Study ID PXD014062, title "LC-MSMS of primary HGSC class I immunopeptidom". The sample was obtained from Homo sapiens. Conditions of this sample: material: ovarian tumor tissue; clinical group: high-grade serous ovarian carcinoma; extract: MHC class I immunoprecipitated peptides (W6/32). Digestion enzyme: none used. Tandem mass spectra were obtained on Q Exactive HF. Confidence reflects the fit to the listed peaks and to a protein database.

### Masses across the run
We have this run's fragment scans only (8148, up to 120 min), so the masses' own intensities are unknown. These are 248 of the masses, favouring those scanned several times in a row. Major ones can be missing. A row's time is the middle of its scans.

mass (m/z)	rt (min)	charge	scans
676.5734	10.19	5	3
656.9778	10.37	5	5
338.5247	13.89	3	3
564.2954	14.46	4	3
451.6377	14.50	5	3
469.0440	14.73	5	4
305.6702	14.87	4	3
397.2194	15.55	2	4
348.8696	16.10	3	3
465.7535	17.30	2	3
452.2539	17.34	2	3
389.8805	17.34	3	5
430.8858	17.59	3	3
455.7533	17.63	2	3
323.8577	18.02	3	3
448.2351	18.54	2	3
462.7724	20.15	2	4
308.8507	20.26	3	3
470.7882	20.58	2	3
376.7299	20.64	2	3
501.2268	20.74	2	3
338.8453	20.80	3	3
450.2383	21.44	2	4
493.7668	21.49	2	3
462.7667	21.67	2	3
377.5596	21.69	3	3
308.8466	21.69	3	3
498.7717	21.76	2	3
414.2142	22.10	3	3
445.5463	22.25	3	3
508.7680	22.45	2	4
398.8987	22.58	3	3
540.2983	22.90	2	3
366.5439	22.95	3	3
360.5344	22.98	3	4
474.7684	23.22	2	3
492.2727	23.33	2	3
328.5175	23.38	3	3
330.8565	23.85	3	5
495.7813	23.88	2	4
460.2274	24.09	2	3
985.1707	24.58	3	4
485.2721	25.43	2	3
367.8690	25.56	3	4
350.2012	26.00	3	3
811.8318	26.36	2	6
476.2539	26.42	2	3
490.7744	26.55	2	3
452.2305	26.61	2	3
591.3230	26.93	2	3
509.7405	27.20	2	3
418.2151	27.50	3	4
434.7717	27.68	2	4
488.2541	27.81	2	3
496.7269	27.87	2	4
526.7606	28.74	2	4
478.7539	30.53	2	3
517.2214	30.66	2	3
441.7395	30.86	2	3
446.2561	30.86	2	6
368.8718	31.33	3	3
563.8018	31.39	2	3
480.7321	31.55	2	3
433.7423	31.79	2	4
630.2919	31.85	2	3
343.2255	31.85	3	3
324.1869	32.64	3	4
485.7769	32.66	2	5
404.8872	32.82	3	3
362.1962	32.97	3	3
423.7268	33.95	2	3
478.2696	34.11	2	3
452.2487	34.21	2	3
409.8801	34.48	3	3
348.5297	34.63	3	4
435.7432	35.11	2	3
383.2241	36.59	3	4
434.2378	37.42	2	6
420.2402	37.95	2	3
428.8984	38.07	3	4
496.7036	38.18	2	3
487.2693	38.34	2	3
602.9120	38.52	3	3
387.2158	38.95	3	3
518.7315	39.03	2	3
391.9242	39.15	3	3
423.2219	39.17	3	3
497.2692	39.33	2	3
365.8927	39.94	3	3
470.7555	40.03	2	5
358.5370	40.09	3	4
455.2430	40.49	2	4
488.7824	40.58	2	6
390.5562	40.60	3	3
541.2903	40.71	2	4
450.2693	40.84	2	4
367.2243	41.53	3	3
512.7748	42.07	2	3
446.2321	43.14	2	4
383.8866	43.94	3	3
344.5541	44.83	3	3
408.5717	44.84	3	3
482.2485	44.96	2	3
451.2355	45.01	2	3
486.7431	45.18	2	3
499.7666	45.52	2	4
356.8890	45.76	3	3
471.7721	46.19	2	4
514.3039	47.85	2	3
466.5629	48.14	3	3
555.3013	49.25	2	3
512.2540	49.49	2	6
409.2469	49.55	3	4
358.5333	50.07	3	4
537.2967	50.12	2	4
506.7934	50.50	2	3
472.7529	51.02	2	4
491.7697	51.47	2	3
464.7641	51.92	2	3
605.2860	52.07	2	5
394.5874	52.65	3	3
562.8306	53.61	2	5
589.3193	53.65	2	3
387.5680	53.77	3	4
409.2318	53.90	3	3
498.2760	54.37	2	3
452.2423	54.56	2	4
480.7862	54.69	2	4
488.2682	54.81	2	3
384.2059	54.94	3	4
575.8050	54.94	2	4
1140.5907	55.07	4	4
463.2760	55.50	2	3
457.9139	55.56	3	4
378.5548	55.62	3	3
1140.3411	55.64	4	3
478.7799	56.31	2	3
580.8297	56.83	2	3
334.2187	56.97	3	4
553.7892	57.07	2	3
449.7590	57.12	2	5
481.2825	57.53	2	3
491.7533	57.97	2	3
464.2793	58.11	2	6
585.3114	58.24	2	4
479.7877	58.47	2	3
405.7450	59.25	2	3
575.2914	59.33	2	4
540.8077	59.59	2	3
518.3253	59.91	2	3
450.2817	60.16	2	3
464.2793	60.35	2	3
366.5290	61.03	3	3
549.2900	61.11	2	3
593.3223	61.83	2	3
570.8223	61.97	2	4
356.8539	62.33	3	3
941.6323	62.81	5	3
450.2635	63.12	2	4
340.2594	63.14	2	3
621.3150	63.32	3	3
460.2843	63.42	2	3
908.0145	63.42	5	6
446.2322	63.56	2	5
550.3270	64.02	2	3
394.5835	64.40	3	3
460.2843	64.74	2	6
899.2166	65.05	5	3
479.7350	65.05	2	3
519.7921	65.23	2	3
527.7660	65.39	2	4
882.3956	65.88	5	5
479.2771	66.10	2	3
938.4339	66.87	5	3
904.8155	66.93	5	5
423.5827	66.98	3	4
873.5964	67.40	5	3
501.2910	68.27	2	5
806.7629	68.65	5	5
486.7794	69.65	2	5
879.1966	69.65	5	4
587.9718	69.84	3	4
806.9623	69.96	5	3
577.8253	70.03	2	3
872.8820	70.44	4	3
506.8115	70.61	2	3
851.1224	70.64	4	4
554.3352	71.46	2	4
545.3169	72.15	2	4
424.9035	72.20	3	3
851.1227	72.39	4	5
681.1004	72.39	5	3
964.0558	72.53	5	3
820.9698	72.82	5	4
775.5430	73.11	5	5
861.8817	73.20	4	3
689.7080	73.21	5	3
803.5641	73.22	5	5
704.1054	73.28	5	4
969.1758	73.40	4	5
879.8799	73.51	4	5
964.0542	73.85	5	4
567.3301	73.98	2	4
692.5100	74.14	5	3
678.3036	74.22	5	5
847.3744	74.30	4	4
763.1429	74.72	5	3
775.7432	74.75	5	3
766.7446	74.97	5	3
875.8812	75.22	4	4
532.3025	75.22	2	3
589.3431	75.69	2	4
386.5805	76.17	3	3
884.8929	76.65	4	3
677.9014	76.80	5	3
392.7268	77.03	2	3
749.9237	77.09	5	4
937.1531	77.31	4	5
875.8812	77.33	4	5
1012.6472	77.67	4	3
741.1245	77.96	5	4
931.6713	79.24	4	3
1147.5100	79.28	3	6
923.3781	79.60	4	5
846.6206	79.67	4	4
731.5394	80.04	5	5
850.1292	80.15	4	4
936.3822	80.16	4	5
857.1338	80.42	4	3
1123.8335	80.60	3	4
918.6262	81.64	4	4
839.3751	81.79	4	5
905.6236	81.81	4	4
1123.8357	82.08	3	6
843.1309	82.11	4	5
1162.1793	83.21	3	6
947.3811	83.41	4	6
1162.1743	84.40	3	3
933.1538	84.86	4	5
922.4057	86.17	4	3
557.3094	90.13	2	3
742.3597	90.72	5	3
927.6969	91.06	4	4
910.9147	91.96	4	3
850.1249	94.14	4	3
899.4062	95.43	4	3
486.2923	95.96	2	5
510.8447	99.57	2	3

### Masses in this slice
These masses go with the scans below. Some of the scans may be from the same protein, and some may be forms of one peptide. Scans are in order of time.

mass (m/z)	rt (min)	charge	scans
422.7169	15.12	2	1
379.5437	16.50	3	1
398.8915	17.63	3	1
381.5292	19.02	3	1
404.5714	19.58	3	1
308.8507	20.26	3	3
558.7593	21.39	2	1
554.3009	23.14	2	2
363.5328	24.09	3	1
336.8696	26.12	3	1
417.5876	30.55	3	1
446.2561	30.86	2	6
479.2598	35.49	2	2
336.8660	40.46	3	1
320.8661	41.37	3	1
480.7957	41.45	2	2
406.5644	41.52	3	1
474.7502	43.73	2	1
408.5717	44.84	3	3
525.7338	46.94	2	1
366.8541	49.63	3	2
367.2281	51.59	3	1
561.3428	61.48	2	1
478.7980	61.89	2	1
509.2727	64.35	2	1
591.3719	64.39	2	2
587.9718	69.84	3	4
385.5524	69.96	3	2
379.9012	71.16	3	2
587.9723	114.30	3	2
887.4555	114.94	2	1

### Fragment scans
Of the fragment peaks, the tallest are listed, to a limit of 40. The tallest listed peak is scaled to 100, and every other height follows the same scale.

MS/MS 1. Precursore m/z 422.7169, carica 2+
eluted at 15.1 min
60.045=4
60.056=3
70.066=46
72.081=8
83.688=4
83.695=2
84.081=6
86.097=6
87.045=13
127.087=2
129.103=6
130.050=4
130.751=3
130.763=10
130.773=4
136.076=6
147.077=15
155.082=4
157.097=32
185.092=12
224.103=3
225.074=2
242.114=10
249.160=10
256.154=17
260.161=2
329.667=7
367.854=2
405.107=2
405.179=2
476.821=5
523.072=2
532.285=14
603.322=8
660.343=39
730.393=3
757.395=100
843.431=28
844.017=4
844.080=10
Peak identities: 60.045 = a1, 70.066 = imm(P), 72.081 = imm(V), 127.087 = PG-28 internal, 155.082 = PG internal, 157.097 = a2, 185.092 = b2, 224.103 = b3-18, 242.114 = b3, 532.285 = y5, 603.322 = y6, 660.343 = y7, 757.395 = y8
Putative peptide: SPGAGRNSV (prob. 0.98)
Protein: Interleukin-17 receptor A (IL17RA, Q96F46)

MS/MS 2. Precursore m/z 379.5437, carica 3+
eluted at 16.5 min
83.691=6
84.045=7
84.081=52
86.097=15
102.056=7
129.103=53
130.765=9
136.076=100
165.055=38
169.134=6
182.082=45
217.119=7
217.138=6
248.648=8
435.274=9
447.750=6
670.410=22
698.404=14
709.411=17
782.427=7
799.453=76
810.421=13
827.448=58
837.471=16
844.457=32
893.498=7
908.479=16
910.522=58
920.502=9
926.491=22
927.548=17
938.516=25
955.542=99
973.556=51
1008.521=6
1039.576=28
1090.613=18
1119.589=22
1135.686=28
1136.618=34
Peak identities: 84.045 = imm(E-18), 84.081 = imm(K-17), 86.097 = imm(L/I), 102.056 = imm(E), 136.076 = imm(Y), 182.082 = y1, 670.410 = a6, 698.404 = b6, 799.453 = a7, 810.421 = b7-17, 827.448 = b7, 927.548 = a8, 938.516 = b8-17, 955.542 = b8, 1136.618 = precursor
Putative peptide: RRLANSEKY (prob. 0.90)
Protein: Lysine-specific demethylase 4B (KDM4B, O94953)

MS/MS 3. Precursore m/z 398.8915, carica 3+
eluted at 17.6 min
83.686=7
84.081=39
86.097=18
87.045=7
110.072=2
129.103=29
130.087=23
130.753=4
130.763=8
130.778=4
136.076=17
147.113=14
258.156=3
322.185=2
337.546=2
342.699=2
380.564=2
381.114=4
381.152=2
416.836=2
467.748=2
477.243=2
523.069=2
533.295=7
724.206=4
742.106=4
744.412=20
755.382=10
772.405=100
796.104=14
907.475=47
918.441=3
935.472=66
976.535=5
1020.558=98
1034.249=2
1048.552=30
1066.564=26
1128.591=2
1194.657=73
Peak identities: 84.081 = imm(K-17), 86.097 = imm(L/I), 129.103 = y1-18, 130.087 = y1-17, 136.076 = imm(Y), 147.113 = y1, 258.156 = b2, 322.185 = b5(2+), 744.412 = a6, 755.382 = b6-17, 772.405 = b6, 907.475 = a7, 918.441 = b7-17, 935.472 = b7, 1020.558 = a8, 1048.552 = b8, 1194.657 = precursor
Putative peptide: TRTRQEYLK (prob. 0.99)
Protein: Signal-induced proliferation-associated 1-like protein 1 (SIPA1L1, O43166) (or a close relative)

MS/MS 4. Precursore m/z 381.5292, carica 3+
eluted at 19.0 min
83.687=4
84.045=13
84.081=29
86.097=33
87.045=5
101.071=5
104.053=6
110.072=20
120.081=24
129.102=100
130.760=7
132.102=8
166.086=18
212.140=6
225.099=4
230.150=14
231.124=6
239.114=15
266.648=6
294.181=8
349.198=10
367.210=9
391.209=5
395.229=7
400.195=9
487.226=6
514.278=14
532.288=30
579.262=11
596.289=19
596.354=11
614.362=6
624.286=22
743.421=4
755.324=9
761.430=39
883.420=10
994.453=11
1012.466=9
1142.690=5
Peak identities: 84.045 = imm(Q-17), 84.081 = imm(K-17), 86.097 = imm(L/I), 101.071 = a1, 104.053 = imm(M), 110.072 = imm(H), 132.102 = y1, 400.195 = b3, 487.226 = b4, 596.289 = a5, 624.286 = b5, 755.324 = b6, 883.420 = b7, 994.453 = b8-17
Putative peptide: QRDSHMKQL (prob. 0.99)
Protein: Nuclear receptor-binding factor 2 (NRBF2, Q96F24)

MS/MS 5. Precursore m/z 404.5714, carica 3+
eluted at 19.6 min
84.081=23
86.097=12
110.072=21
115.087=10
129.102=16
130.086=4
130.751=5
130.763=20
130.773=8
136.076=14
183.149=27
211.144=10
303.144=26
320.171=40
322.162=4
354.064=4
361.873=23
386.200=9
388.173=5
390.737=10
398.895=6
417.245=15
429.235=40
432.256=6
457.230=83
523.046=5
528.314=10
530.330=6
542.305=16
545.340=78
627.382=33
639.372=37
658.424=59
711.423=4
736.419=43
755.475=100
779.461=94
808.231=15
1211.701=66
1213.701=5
Peak identities: 84.081 = imm(K-17), 86.097 = imm(L/I), 110.072 = imm(H), 129.102 = y1-18, 130.086 = y1-17, 136.076 = imm(Y), 183.149 = PL-28 internal, 211.144 = PL internal, 303.144 = b2-17, 320.171 = b2, 398.895 = precursor-17(3+), 429.235 = a3, 432.256 = y3, 457.230 = b3, 528.314 = y4-17, 545.340 = y4, 658.424 = y5, 755.475 = y6, 1211.701 = precursor
Putative peptide: YRHPLIREK (prob. 0.99)
Protein: Gamma-adducin (ADD3, Q9UEY8)

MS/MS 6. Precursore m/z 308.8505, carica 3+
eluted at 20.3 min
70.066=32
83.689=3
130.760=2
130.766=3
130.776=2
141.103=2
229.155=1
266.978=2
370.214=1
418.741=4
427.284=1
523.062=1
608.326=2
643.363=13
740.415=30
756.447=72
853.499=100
Peak identities: 70.066 = imm(P), 141.103 = a2, 229.155 = y2, 370.214 = y7-17(2+), 418.741 = y8-17(2+), 756.447 = y7, 853.499 = y8
Putative peptide: APGSARRPL (prob. 0.85) / anything else (prob. 0.15)
Protein: Lysosome-associated membrane glycoprotein 1 (LAMP1, P11279)

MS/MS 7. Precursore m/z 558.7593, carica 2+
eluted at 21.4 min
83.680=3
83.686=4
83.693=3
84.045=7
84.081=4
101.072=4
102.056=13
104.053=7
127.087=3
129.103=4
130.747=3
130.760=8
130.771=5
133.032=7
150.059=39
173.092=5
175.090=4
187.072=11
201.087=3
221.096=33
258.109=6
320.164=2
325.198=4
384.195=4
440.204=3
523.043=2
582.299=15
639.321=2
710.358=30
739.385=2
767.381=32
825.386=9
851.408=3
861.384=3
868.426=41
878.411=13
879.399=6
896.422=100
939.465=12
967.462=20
Peak identities: 84.045 = imm(E-18), 101.072 = imm(Q), 102.056 = imm(E), 104.053 = imm(M), 150.059 = y1, 173.092 = EA-28 internal, 187.072 = GE internal, 201.087 = EA internal, 221.096 = y2, 258.109 = EQ internal, 325.198 = b3, 384.195 = b8(2+), 440.204 = b9-17(2+), 582.299 = b6, 639.321 = PRAGEQ internal, 710.358 = b7, 739.385 = a8, 767.381 = b8, 868.426 = a9, 878.411 = b9-18, 879.399 = b9-17, 896.422 = b9, 939.465 = a10, 967.462 = b10
Putative peptide: APRAGEQGEAM (prob. 0.99)
Protein: Protein PRRC2B (PRRC2B, Q5JSZ5)

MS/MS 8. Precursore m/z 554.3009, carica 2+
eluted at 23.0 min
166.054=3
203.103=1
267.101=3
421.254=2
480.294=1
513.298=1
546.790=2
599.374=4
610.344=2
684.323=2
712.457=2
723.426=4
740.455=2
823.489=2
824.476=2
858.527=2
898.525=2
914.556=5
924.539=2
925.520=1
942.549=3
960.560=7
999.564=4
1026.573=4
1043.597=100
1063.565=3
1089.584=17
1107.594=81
Peak identities: 166.054 = y1, 203.103 = y2-64, 267.101 = y2, 421.254 = b7(2+), 610.344 = b5-17, 712.457 = a6, 723.426 = b6-17, 740.455 = b6, 823.489 = b7-18, 824.476 = b7-17, 914.556 = a8, 924.539 = b8-18, 925.520 = b8-17, 942.549 = b8, 1107.594 = precursor
Putative peptide: RRNTVLTTM[Oxidation] (prob. 0.90)
Protein: Dedicator of cytokinesis protein 8 (DOCK8, Q8NF50)

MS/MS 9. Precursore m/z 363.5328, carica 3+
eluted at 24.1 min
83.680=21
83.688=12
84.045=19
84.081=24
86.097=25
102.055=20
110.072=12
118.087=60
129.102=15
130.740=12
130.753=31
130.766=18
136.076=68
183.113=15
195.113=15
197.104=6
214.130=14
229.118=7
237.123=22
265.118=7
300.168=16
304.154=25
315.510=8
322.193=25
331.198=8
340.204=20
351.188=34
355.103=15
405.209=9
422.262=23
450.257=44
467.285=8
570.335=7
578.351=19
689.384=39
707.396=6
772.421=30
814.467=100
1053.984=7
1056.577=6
Peak identities: 84.045 = imm(E-18), 84.081 = imm(K-17), 102.055 = imm(E), 110.072 = imm(H), 118.087 = y1, 136.076 = imm(Y), 197.104 = b2-17, 214.130 = b2, 229.118 = y2-18, 331.198 = b6-18(2+), 340.204 = b6(2+), 351.188 = b3, 422.262 = a4, 450.257 = b4, 578.351 = b5
Putative peptide: GRHVKTYEV (prob. 0.99)
Protein: DNA damage-binding protein 1 (DDB1, Q16531)

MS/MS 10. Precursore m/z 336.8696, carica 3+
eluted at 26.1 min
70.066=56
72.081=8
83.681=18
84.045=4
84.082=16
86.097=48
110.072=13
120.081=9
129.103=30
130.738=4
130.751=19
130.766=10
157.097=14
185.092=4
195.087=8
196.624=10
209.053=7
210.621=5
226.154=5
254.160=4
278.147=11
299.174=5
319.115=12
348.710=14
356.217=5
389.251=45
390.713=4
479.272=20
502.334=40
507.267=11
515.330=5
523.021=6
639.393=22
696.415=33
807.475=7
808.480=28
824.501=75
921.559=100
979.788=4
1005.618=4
Peak identities: 70.066 = imm(P), 84.082 = imm(K-17), 86.097 = imm(L/I), 110.072 = imm(H), 157.097 = b3(2+), 185.092 = b2, 195.087 = GH internal, 226.154 = PK internal, 348.710 = y6(2+), 389.251 = y3, 479.272 = a5, 502.334 = y4, 507.267 = b5, 639.393 = y5, 696.415 = y6, 807.475 = y7-17, 921.559 = y8
Putative peptide: SPKGHLTRL (prob. 0.99)
Protein: DNA-3-methyladenine glycosylase (MPG, P29372)

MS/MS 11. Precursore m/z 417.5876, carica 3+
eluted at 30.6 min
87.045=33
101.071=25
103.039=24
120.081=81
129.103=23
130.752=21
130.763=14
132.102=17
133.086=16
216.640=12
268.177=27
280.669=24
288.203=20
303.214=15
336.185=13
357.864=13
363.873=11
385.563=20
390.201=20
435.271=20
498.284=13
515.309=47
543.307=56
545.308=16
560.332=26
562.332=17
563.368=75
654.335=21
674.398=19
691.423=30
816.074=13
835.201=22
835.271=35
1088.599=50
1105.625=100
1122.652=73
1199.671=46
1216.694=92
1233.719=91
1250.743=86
Peak identities: 101.071 = imm(Q), 120.081 = imm(F), 129.103 = y1-18, 216.640 = b3(2+), 268.177 = b2-17, 280.669 = b4(2+), 303.214 = y2, 336.185 = b5-17(2+), 543.307 = b4-17, 560.332 = b4, 563.368 = y4, 674.398 = y5-17, 691.423 = y5, 1105.625 = y8-17, 1122.652 = y8, 1250.743 = precursor
Putative peptide: KRFQQFIRK (prob. 0.99)
Protein: Rho guanine nucleotide exchange factor 2 (ARHGEF2, Q92974)

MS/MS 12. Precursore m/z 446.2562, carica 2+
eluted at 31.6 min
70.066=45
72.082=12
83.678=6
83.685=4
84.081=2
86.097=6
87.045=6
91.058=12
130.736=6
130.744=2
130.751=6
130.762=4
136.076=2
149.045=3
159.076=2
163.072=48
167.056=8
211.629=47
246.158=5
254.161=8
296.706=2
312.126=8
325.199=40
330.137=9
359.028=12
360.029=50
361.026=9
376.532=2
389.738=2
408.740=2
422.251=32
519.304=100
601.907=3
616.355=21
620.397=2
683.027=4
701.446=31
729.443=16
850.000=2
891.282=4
Peak identities: 70.066 = imm(P), 86.097 = imm(L/I), 163.072 = y2, 211.629 = b4(2+), 254.161 = b2, 325.199 = b3, 408.740 = b8(2+), 422.251 = b4, 519.304 = b5, 616.355 = b6, 701.446 = a7, 729.443 = b7
Putative peptide: RPAPPPISG (prob. 0.99)
Protein: Fibrinogen beta chain (FGB, P02675)

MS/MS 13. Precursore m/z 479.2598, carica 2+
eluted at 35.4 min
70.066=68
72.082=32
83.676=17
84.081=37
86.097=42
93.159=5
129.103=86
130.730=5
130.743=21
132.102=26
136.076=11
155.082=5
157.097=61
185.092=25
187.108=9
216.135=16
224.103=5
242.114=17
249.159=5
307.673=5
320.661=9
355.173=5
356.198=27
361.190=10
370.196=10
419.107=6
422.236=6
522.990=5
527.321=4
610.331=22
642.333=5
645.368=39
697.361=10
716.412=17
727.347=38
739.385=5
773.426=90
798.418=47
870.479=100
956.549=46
Against scan 1, this peptide measures about 113.09 Da heavier. Shared peaks include scan 1's b2 and b3. Moved by the same mass: scan 1's y5 to 645.368 (y6 here), y6 to 716.412 (y7 here), y7 to 773.426 (y8 here), y8 to 870.479 (y9 here).
Peak identities: 70.066 = imm(P), 72.082 = imm(V), 86.097 = imm(L/I), 132.102 = y1, 155.082 = PG internal, 157.097 = a2, 185.092 = b2, 187.108 = SV internal, 224.103 = b3-18, 242.114 = b3, 320.661 = b7(2+), 355.173 = b8-18(2+), 645.368 = y6, 716.412 = y7, 727.347 = b8, 773.426 = y8, 870.479 = y9
Putative peptide: SPGAGRNSVL (prob. 0.99)
Protein: Interleukin-17 receptor A (IL17RA, Q96F46)

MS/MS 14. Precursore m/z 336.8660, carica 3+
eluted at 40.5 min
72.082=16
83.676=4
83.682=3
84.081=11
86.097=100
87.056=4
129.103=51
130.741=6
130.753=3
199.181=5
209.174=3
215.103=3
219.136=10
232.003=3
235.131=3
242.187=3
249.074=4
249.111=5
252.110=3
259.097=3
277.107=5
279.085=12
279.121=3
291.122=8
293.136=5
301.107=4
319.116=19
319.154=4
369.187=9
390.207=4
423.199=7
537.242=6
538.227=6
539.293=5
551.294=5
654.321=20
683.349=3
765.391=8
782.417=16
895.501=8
Peak identities: 72.082 = imm(V), 84.081 = imm(K-17), 86.097 = imm(L/I), 87.056 = imm(N), 199.181 = a2, 215.103 = y2-17, 242.187 = LK internal, 252.110 = HN internal, 319.154 = y6-17(2+), 369.187 = y3, 423.199 = DGIH internal, 539.293 = y5, 654.321 = y6, 765.391 = y7-17, 782.417 = y7, 895.501 = y8
Putative peptide: ILKDGIHNV (prob. 0.98)
Protein: Prolow-density lipoprotein receptor-related protein 1 (LRP1, Q07954)

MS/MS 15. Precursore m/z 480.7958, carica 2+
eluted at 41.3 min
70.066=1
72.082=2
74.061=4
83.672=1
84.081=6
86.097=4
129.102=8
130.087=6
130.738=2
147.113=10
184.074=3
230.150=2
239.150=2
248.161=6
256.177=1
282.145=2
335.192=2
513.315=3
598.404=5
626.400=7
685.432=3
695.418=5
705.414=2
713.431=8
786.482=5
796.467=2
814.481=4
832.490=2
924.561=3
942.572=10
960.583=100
Peak identities: 72.082 = imm(V), 74.061 = imm(T), 84.081 = imm(K-17), 86.097 = imm(L/I), 129.102 = y1-18, 130.087 = y1-17, 147.113 = y1, 230.150 = y2-18, 239.150 = b2-17, 248.161 = y2, 256.177 = b2, 335.192 = y3, 513.315 = b5, 598.404 = a6, 626.400 = b6, 685.432 = a7, 695.418 = b7-18, 705.414 = y7, 713.431 = b7, 786.482 = a8, 796.467 = b8-18, 814.481 = b8, 960.583 = precursor
Putative peptide: VRLGSLSTK (prob. 0.99)
Protein: Perilipin-2 (PLIN2, Q99541)

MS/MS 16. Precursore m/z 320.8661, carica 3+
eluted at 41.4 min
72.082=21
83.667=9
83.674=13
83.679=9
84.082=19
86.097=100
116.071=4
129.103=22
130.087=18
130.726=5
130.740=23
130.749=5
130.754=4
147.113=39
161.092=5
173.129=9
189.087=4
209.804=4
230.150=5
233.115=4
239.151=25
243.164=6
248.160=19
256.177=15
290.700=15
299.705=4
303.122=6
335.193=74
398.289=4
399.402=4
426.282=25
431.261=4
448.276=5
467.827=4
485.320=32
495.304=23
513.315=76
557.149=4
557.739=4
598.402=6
Same neutral mass as scan 15, at another charge and at about the same time. The peaks in common include that scan's b2, b5, y1, y2 and y3.
Peak identities: 72.082 = imm(V), 84.082 = imm(K-17), 86.097 = imm(L/I), 116.071 = y2-17(2+), 129.103 = y1-18, 130.087 = y1-17, 147.113 = y1, 161.092 = ST-28 internal, 189.087 = ST internal, 230.150 = y2-18, 239.151 = b2-17, 248.160 = y2, 256.177 = b2, 335.193 = y3, 398.289 = a4, 426.282 = b4, 431.261 = y8(2+), 448.276 = y4, 485.320 = a5, 495.304 = b5-18, 513.315 = b5
Putative peptide: VRLGSLSTK (prob. 0.99)
Protein: Perilipin-2 (PLIN2, Q99541)

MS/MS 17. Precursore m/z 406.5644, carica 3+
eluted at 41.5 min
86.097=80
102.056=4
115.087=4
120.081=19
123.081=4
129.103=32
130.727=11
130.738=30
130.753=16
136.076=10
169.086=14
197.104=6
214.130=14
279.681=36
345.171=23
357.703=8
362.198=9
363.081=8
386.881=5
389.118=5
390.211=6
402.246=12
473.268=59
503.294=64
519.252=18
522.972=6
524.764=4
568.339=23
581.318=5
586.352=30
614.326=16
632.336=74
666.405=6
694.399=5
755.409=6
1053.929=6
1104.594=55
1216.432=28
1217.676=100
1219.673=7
Peak identities: 86.097 = imm(L/I), 102.056 = imm(E), 197.104 = b2-17, 214.130 = b2, 345.171 = b3, 402.246 = y3, 473.268 = b4, 503.294 = y4, 568.339 = b5-18, 586.352 = b5, 614.326 = y5-18, 632.336 = y5, 1217.676 = precursor
Putative peptide: GRMKIETNRL (prob. 0.99)
Protein: Mitogen-activated protein kinase kinase kinase 5 (MAP3K5, Q99683)

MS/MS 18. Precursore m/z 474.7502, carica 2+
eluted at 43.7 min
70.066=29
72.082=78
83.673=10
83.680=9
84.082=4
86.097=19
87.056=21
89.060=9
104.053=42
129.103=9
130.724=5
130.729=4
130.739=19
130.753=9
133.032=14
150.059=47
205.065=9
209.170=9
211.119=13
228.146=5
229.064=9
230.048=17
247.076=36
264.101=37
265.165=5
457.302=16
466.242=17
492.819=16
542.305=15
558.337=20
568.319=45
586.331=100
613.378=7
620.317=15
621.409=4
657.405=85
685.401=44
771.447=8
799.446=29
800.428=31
Peak identities: 72.082 = imm(V), 86.097 = imm(L/I), 87.056 = imm(N), 104.053 = imm(M), 150.059 = y1, 211.119 = b2-17, 228.146 = b2, 247.076 = y2-17, 264.101 = y2, 466.242 = precursor-17(2+), 558.337 = a6, 568.319 = b6-18, 586.331 = b6, 657.405 = a7, 685.401 = b7, 771.447 = a8, 799.446 = b8
Putative peptide: ARIGSTVNM (prob. 0.85) / anything else (prob. 0.15)
Protein: Lysosomal dipeptide transporter MFSD1 (MFSD1, Q9H3U5)

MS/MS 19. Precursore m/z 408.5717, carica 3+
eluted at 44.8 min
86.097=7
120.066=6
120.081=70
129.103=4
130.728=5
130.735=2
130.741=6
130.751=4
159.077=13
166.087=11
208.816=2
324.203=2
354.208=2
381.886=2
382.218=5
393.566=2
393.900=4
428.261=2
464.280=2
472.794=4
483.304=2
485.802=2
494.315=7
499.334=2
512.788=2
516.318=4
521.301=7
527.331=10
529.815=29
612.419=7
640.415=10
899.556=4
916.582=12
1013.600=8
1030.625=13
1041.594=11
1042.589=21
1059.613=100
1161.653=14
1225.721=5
Peak identities: 120.081 = imm(F), 166.087 = y1, 464.280 = b7-17(2+), 472.794 = b7(2+), 521.301 = b8-17(2+), 529.815 = b8(2+), 1041.594 = b8-17
Putative peptide: KRKVREFNF (prob. 0.90)
Protein: General transcription factor II-I (GTF2I, P78347)

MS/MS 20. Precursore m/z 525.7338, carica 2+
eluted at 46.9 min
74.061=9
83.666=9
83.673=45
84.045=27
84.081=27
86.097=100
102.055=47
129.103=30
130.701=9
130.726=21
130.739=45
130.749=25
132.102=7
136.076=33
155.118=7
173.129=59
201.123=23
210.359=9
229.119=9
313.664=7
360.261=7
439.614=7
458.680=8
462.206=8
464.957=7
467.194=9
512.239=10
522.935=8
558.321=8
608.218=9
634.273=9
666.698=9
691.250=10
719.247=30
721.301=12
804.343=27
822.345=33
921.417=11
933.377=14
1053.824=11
Peak identities: none
Putative peptide: no reliable match

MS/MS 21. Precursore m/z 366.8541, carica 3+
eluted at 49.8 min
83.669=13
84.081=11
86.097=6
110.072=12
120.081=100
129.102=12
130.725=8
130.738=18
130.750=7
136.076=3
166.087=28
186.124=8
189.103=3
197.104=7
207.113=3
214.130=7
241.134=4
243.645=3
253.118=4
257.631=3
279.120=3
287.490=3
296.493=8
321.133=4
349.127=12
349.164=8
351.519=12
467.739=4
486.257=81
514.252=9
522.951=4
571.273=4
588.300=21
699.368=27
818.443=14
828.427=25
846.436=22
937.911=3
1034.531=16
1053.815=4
Peak identities: 84.081 = imm(K-17), 110.072 = imm(H), 120.081 = imm(F), 136.076 = imm(Y), 166.087 = y1, 186.124 = GK internal, 189.103 = b3(2+), 197.104 = b2-17, 214.130 = b2, 253.118 = y2, 257.631 = b4(2+), 486.257 = a4, 514.252 = b4, 571.273 = b5, 699.368 = b6, 818.443 = a7, 828.427 = b7-18, 846.436 = b7
Putative peptide: GRYHGKFSF (prob. 0.99)
Protein: Aldehyde dehydrogenase family 3 member B1 (ALDH3B1, P43353)

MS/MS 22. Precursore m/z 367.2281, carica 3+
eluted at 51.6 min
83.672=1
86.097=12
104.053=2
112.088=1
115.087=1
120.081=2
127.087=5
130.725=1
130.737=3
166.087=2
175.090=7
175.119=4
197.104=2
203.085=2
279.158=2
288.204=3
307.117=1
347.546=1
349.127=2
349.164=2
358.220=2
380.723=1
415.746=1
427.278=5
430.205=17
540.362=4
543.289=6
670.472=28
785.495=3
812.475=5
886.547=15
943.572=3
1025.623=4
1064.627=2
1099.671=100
Peak identities: 86.097 = imm(L/I), 112.088 = imm(R-17), 175.119 = y1, 197.104 = b2-17, 288.204 = y2, 427.278 = y3-17, 430.205 = b4, 540.362 = y4-17, 543.289 = b5, 670.472 = y5, 785.495 = y6, 812.475 = b7, 886.547 = y7, 1025.623 = y8-17, 1099.671 = precursor
Putative peptide: GRTDLLRLR (prob. 0.99)
Protein: DNA-dependent protein kinase catalytic subunit (PRKDC, P78527)

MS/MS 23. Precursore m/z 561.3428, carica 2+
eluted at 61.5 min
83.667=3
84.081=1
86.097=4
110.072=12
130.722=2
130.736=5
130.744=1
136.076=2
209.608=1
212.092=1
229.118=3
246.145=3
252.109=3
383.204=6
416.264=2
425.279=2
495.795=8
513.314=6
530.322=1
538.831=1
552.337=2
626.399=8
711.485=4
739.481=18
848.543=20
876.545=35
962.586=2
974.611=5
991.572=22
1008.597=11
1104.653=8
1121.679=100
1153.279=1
Peak identities: 84.081 = imm(K-17), 86.097 = imm(L/I), 110.072 = imm(H), 229.118 = y2-17, 246.145 = y2, 383.204 = y3, 495.795 = b8(2+), 513.314 = b4, 552.337 = precursor-18(2+), 626.399 = b5, 711.485 = a6, 739.481 = b6, 848.543 = a7, 876.545 = b7, 1121.679 = precursor
Putative peptide: KRIDIIHNL (prob. 0.95) / IRSVVALHNL (prob. 0.05)
More than one peptide fits the precursor and some of the fragments.
Protein: YEATS domain-containing protein 2 (YEATS2, Q9ULM3)

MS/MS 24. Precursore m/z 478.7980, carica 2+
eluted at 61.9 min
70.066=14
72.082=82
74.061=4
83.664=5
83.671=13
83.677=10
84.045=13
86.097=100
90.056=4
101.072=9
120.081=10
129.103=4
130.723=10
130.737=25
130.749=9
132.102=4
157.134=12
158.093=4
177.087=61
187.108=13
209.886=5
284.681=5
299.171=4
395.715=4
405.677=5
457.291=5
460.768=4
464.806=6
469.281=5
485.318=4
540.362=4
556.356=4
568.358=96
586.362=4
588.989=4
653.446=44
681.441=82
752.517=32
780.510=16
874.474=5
Peak identities: 72.082 = imm(V), 86.097 = imm(L/I), 90.056 = y1, 177.087 = y2, 187.108 = VS internal, 284.681 = b5(2+), 540.362 = a5, 568.358 = b5, 653.446 = a6, 681.441 = b6, 752.517 = a7, 780.510 = b7
Putative peptide: NLIRAIVSA (prob. 0.90)
Protein: Maestro heat-like repeat-containing protein family member 2A (MROH2A, A6NES4)

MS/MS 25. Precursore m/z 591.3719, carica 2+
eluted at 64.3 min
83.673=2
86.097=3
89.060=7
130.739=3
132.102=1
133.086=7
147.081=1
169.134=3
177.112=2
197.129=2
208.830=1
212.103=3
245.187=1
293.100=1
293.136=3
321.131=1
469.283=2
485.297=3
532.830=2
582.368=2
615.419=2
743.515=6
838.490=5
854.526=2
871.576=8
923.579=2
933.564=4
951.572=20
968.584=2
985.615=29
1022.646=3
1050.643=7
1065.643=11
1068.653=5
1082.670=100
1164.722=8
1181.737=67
Peak identities: 86.097 = imm(L/I), 132.102 = y1, 169.134 = a2, 197.129 = b2, 212.103 = PN internal, 245.187 = y2, 469.283 = b8(2+), 532.830 = y9-18(2+), 582.368 = precursor-18(2+), 615.419 = y5, 743.515 = y6, 871.576 = y7, 968.584 = y8-17, 985.615 = y8, 1022.646 = a9, 1050.643 = b9, 1065.643 = y9-17, 1082.670 = y9, 1181.737 = precursor
Putative peptide: VPNQKRLTLL (prob. 0.99)
Protein: Long-chain-fatty-acid--CoA ligase 4 (ACSL4, O60488)

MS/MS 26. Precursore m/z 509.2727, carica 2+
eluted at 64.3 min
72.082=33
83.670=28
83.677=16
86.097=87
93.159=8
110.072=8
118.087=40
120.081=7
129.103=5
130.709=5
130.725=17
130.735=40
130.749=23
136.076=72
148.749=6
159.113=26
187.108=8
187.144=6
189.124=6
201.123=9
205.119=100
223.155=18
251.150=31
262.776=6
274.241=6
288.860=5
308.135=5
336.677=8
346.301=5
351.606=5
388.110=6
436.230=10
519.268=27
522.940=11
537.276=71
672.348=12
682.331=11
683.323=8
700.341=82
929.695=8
Peak identities: 72.082 = imm(V), 86.097 = imm(L/I), 110.072 = imm(H), 118.087 = y1, 136.076 = imm(Y), 187.108 = y2-18, 201.123 = IS internal, 205.119 = y2, 223.155 = a2, 251.150 = b2, 436.230 = b4, 519.268 = b5-18, 537.276 = b5, 672.348 = a6, 682.331 = b6-18, 700.341 = b6
Putative peptide: HLANTYISV (prob. 0.99)
Protein: Gamma-adducin (ADD3, Q9UEY8)

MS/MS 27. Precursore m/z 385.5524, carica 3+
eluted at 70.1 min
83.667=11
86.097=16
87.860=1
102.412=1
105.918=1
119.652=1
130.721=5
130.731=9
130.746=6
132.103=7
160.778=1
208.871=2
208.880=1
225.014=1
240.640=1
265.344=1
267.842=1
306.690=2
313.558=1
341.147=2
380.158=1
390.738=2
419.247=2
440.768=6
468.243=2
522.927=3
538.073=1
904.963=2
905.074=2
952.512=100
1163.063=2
Peak identities: 86.097 = imm(L/I), 132.103 = y1, 306.690 = b4(2+), 341.147 = PAGD internal, 390.738 = b6(2+), 419.247 = b7(2+), 468.243 = b8-17(2+), 952.512 = b8
Putative peptide: RRWLPAGDAL (prob. 0.99)
Protein: Elongation factor 2 (EEF2, P13639)

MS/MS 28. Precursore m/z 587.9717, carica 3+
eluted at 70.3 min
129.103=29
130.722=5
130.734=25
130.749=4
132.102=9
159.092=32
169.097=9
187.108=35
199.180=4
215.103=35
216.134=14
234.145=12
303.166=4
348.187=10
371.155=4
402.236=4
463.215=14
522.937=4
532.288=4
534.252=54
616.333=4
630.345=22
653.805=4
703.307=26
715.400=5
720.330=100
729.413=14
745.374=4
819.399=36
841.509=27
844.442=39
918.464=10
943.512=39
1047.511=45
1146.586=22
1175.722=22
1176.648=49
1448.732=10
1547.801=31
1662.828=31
Peak identities: 129.103 = y1-18, 159.092 = imm(W), 187.108 = a2, 215.103 = b2, 216.134 = y2-18, 234.145 = y2, 303.166 = SSK internal, 348.187 = y3, 402.236 = VSSK internal, 463.215 = y4, 534.252 = y5, 616.333 = b6, 703.307 = y6-17, 715.400 = b7, 720.330 = y6, 819.399 = y7, 844.442 = b8, 918.464 = y8, 943.512 = b9, 1047.511 = y9, 1146.586 = y10, 1448.732 = y13, 1547.801 = y14, 1662.828 = y15
Putative peptide: VDVSSKVEVVWADNSK (prob. 0.99)
Protein: (E3-independent) E2 ubiquitin-conjugating enzyme (UBE2O, Q9C0C9)

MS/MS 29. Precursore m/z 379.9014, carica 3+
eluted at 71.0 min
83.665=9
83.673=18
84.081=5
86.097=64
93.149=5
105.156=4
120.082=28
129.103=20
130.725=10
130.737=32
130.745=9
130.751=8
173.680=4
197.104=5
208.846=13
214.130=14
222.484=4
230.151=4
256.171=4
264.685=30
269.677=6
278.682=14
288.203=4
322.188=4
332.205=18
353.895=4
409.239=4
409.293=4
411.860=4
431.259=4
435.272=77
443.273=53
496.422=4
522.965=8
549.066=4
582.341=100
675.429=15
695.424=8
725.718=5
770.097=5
Peak identities: 84.081 = imm(K-17), 86.097 = imm(L/I), 120.082 = imm(F), 197.104 = b2-17, 214.130 = b2, 230.151 = TK internal, 269.677 = b5-18(2+), 278.682 = b5(2+), 322.188 = y2, 435.272 = y3, 443.273 = b4, 582.341 = y4, 695.424 = y5
Putative peptide: GRTKIFIRF (prob. 0.99)
Protein: Unconventional myosin-Ic (MYO1C, O00159)

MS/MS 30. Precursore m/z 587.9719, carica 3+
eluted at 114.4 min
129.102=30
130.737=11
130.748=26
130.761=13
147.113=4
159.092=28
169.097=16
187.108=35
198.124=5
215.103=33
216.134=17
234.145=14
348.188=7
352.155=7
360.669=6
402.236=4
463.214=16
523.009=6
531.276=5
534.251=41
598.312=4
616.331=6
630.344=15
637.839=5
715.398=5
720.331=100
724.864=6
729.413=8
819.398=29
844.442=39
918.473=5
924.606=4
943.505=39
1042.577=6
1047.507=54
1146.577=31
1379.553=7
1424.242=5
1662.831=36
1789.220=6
The same precursor as scan 28, but 44 min later. The peaks in common include that scan's y4, y5, y6, y7, y8, y9, y10 and y15.
Peak identities: 129.102 = y1-18, 147.113 = y1, 159.092 = imm(W), 187.108 = a2, 215.103 = b2, 216.134 = y2-18, 234.145 = y2, 348.188 = y3, 352.155 = y6-17(2+), 360.669 = y6(2+), 402.236 = VSSK internal, 463.214 = y4, 534.251 = y5, 616.331 = b6, 637.839 = y11(2+), 715.398 = b7, 720.331 = y6, 819.398 = y7, 844.442 = b8, 918.473 = y8, 943.505 = b9, 1042.577 = b10, 1047.507 = y9, 1146.577 = y10, 1662.831 = y15
Putative peptide: VDVSSKVEVVWADNSK (prob. 0.99)
Protein: (E3-independent) E2 ubiquitin-conjugating enzyme (UBE2O, Q9C0C9)

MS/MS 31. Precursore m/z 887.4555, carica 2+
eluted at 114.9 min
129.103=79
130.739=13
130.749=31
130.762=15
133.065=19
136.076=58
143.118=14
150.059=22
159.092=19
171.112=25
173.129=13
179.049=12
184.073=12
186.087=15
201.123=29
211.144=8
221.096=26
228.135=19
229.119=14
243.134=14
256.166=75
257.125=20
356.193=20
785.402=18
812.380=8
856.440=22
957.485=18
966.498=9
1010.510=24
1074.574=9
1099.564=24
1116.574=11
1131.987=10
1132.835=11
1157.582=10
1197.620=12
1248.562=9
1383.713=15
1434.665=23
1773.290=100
Peak identities: 129.103 = a2, 150.059 = y1, 221.096 = y2, 228.135 = GAV internal, 256.166 = b3, 257.125 = QGA internal, 356.193 = AVQG internal, 785.402 = b8, 856.440 = b9, 957.485 = b10, 1010.510 = b11-18, 1099.564 = b12, 1383.713 = b15
Putative peptide: GVVISEEAATAAVQGAVAM (prob. 0.90)
Protein: (E3-independent) E2 ubiquitin-conjugating enzyme (UBE2O, Q9C0C9)

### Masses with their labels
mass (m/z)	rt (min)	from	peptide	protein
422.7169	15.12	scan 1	SPGAGRNSV	IL17RA
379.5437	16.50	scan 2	RRLANSEKY	KDM4B
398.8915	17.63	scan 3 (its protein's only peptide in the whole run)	TRTRQEYLK	SIPA1L1 (or a close relative) (rests on one peptide)
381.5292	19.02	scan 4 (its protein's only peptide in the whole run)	QRDSHMKQL	NRBF2 (rests on one peptide)
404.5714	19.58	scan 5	YRHPLIREK	ADD3
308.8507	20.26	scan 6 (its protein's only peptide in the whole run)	APGSARRPL	LAMP1 (rests on one peptide)
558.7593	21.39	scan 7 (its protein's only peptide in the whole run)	APRAGEQGEAM	PRRC2B (rests on one peptide)
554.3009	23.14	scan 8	RRNTVLTTM[Oxidation]	DOCK8
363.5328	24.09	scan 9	GRHVKTYEV	DDB1
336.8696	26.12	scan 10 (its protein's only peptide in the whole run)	SPKGHLTRL	MPG (rests on one peptide)
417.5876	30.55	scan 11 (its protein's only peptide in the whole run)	KRFQQFIRK	ARHGEF2 (rests on one peptide)
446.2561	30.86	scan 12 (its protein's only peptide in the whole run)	RPAPPPISG	FGB (rests on one peptide)
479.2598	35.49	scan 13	SPGAGRNSVL	IL17RA
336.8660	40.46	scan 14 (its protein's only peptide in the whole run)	ILKDGIHNV	LRP1 (rests on one peptide)
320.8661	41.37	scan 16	VRLGSLSTK	PLIN2
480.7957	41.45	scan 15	VRLGSLSTK	PLIN2
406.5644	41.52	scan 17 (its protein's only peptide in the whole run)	GRMKIETNRL	MAP3K5 (rests on one peptide)
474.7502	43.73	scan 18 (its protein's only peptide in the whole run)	ARIGSTVNM	MFSD1 (rests on one peptide)
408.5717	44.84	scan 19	KRKVREFNF	GTF2I
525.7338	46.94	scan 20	unknown	-
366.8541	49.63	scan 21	GRYHGKFSF	ALDH3B1
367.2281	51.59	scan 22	GRTDLLRLR	PRKDC
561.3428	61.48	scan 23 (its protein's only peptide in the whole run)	KRIDIIHNL	YEATS2 (rests on one peptide)
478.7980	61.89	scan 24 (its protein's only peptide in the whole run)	NLIRAIVSA	MROH2A (rests on one peptide)
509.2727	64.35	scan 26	HLANTYISV	ADD3
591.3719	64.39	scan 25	VPNQKRLTLL	ACSL4
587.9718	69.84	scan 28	VDVSSKVEVVWADNSK	UBE2O
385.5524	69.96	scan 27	RRWLPAGDAL	EEF2
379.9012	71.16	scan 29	GRTKIFIRF	MYO1C
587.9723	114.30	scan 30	VDVSSKVEVVWADNSK	UBE2O
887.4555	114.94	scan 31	GVVISEEAATAAVQGAVAM	UBE2O

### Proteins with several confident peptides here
- Scans 1 and 13: 2 peptides of Interleukin-17 receptor A (IL17RA, Q96F46). These scans cover residues 708-717 of its 866 residues.
- Scans 5 and 26: 2 peptides of Gamma-adducin (ADD3, Q9UEY8). These scans cover residues 155-163 and 389-397 of its 706 residues.
- Scans 28, 30 and 31: 2 peptides of (E3-independent) E2 ubiquitin-conjugating enzyme (UBE2O, Q9C0C9). These scans cover residues 684-699 and 773-791 of its 1292 residues.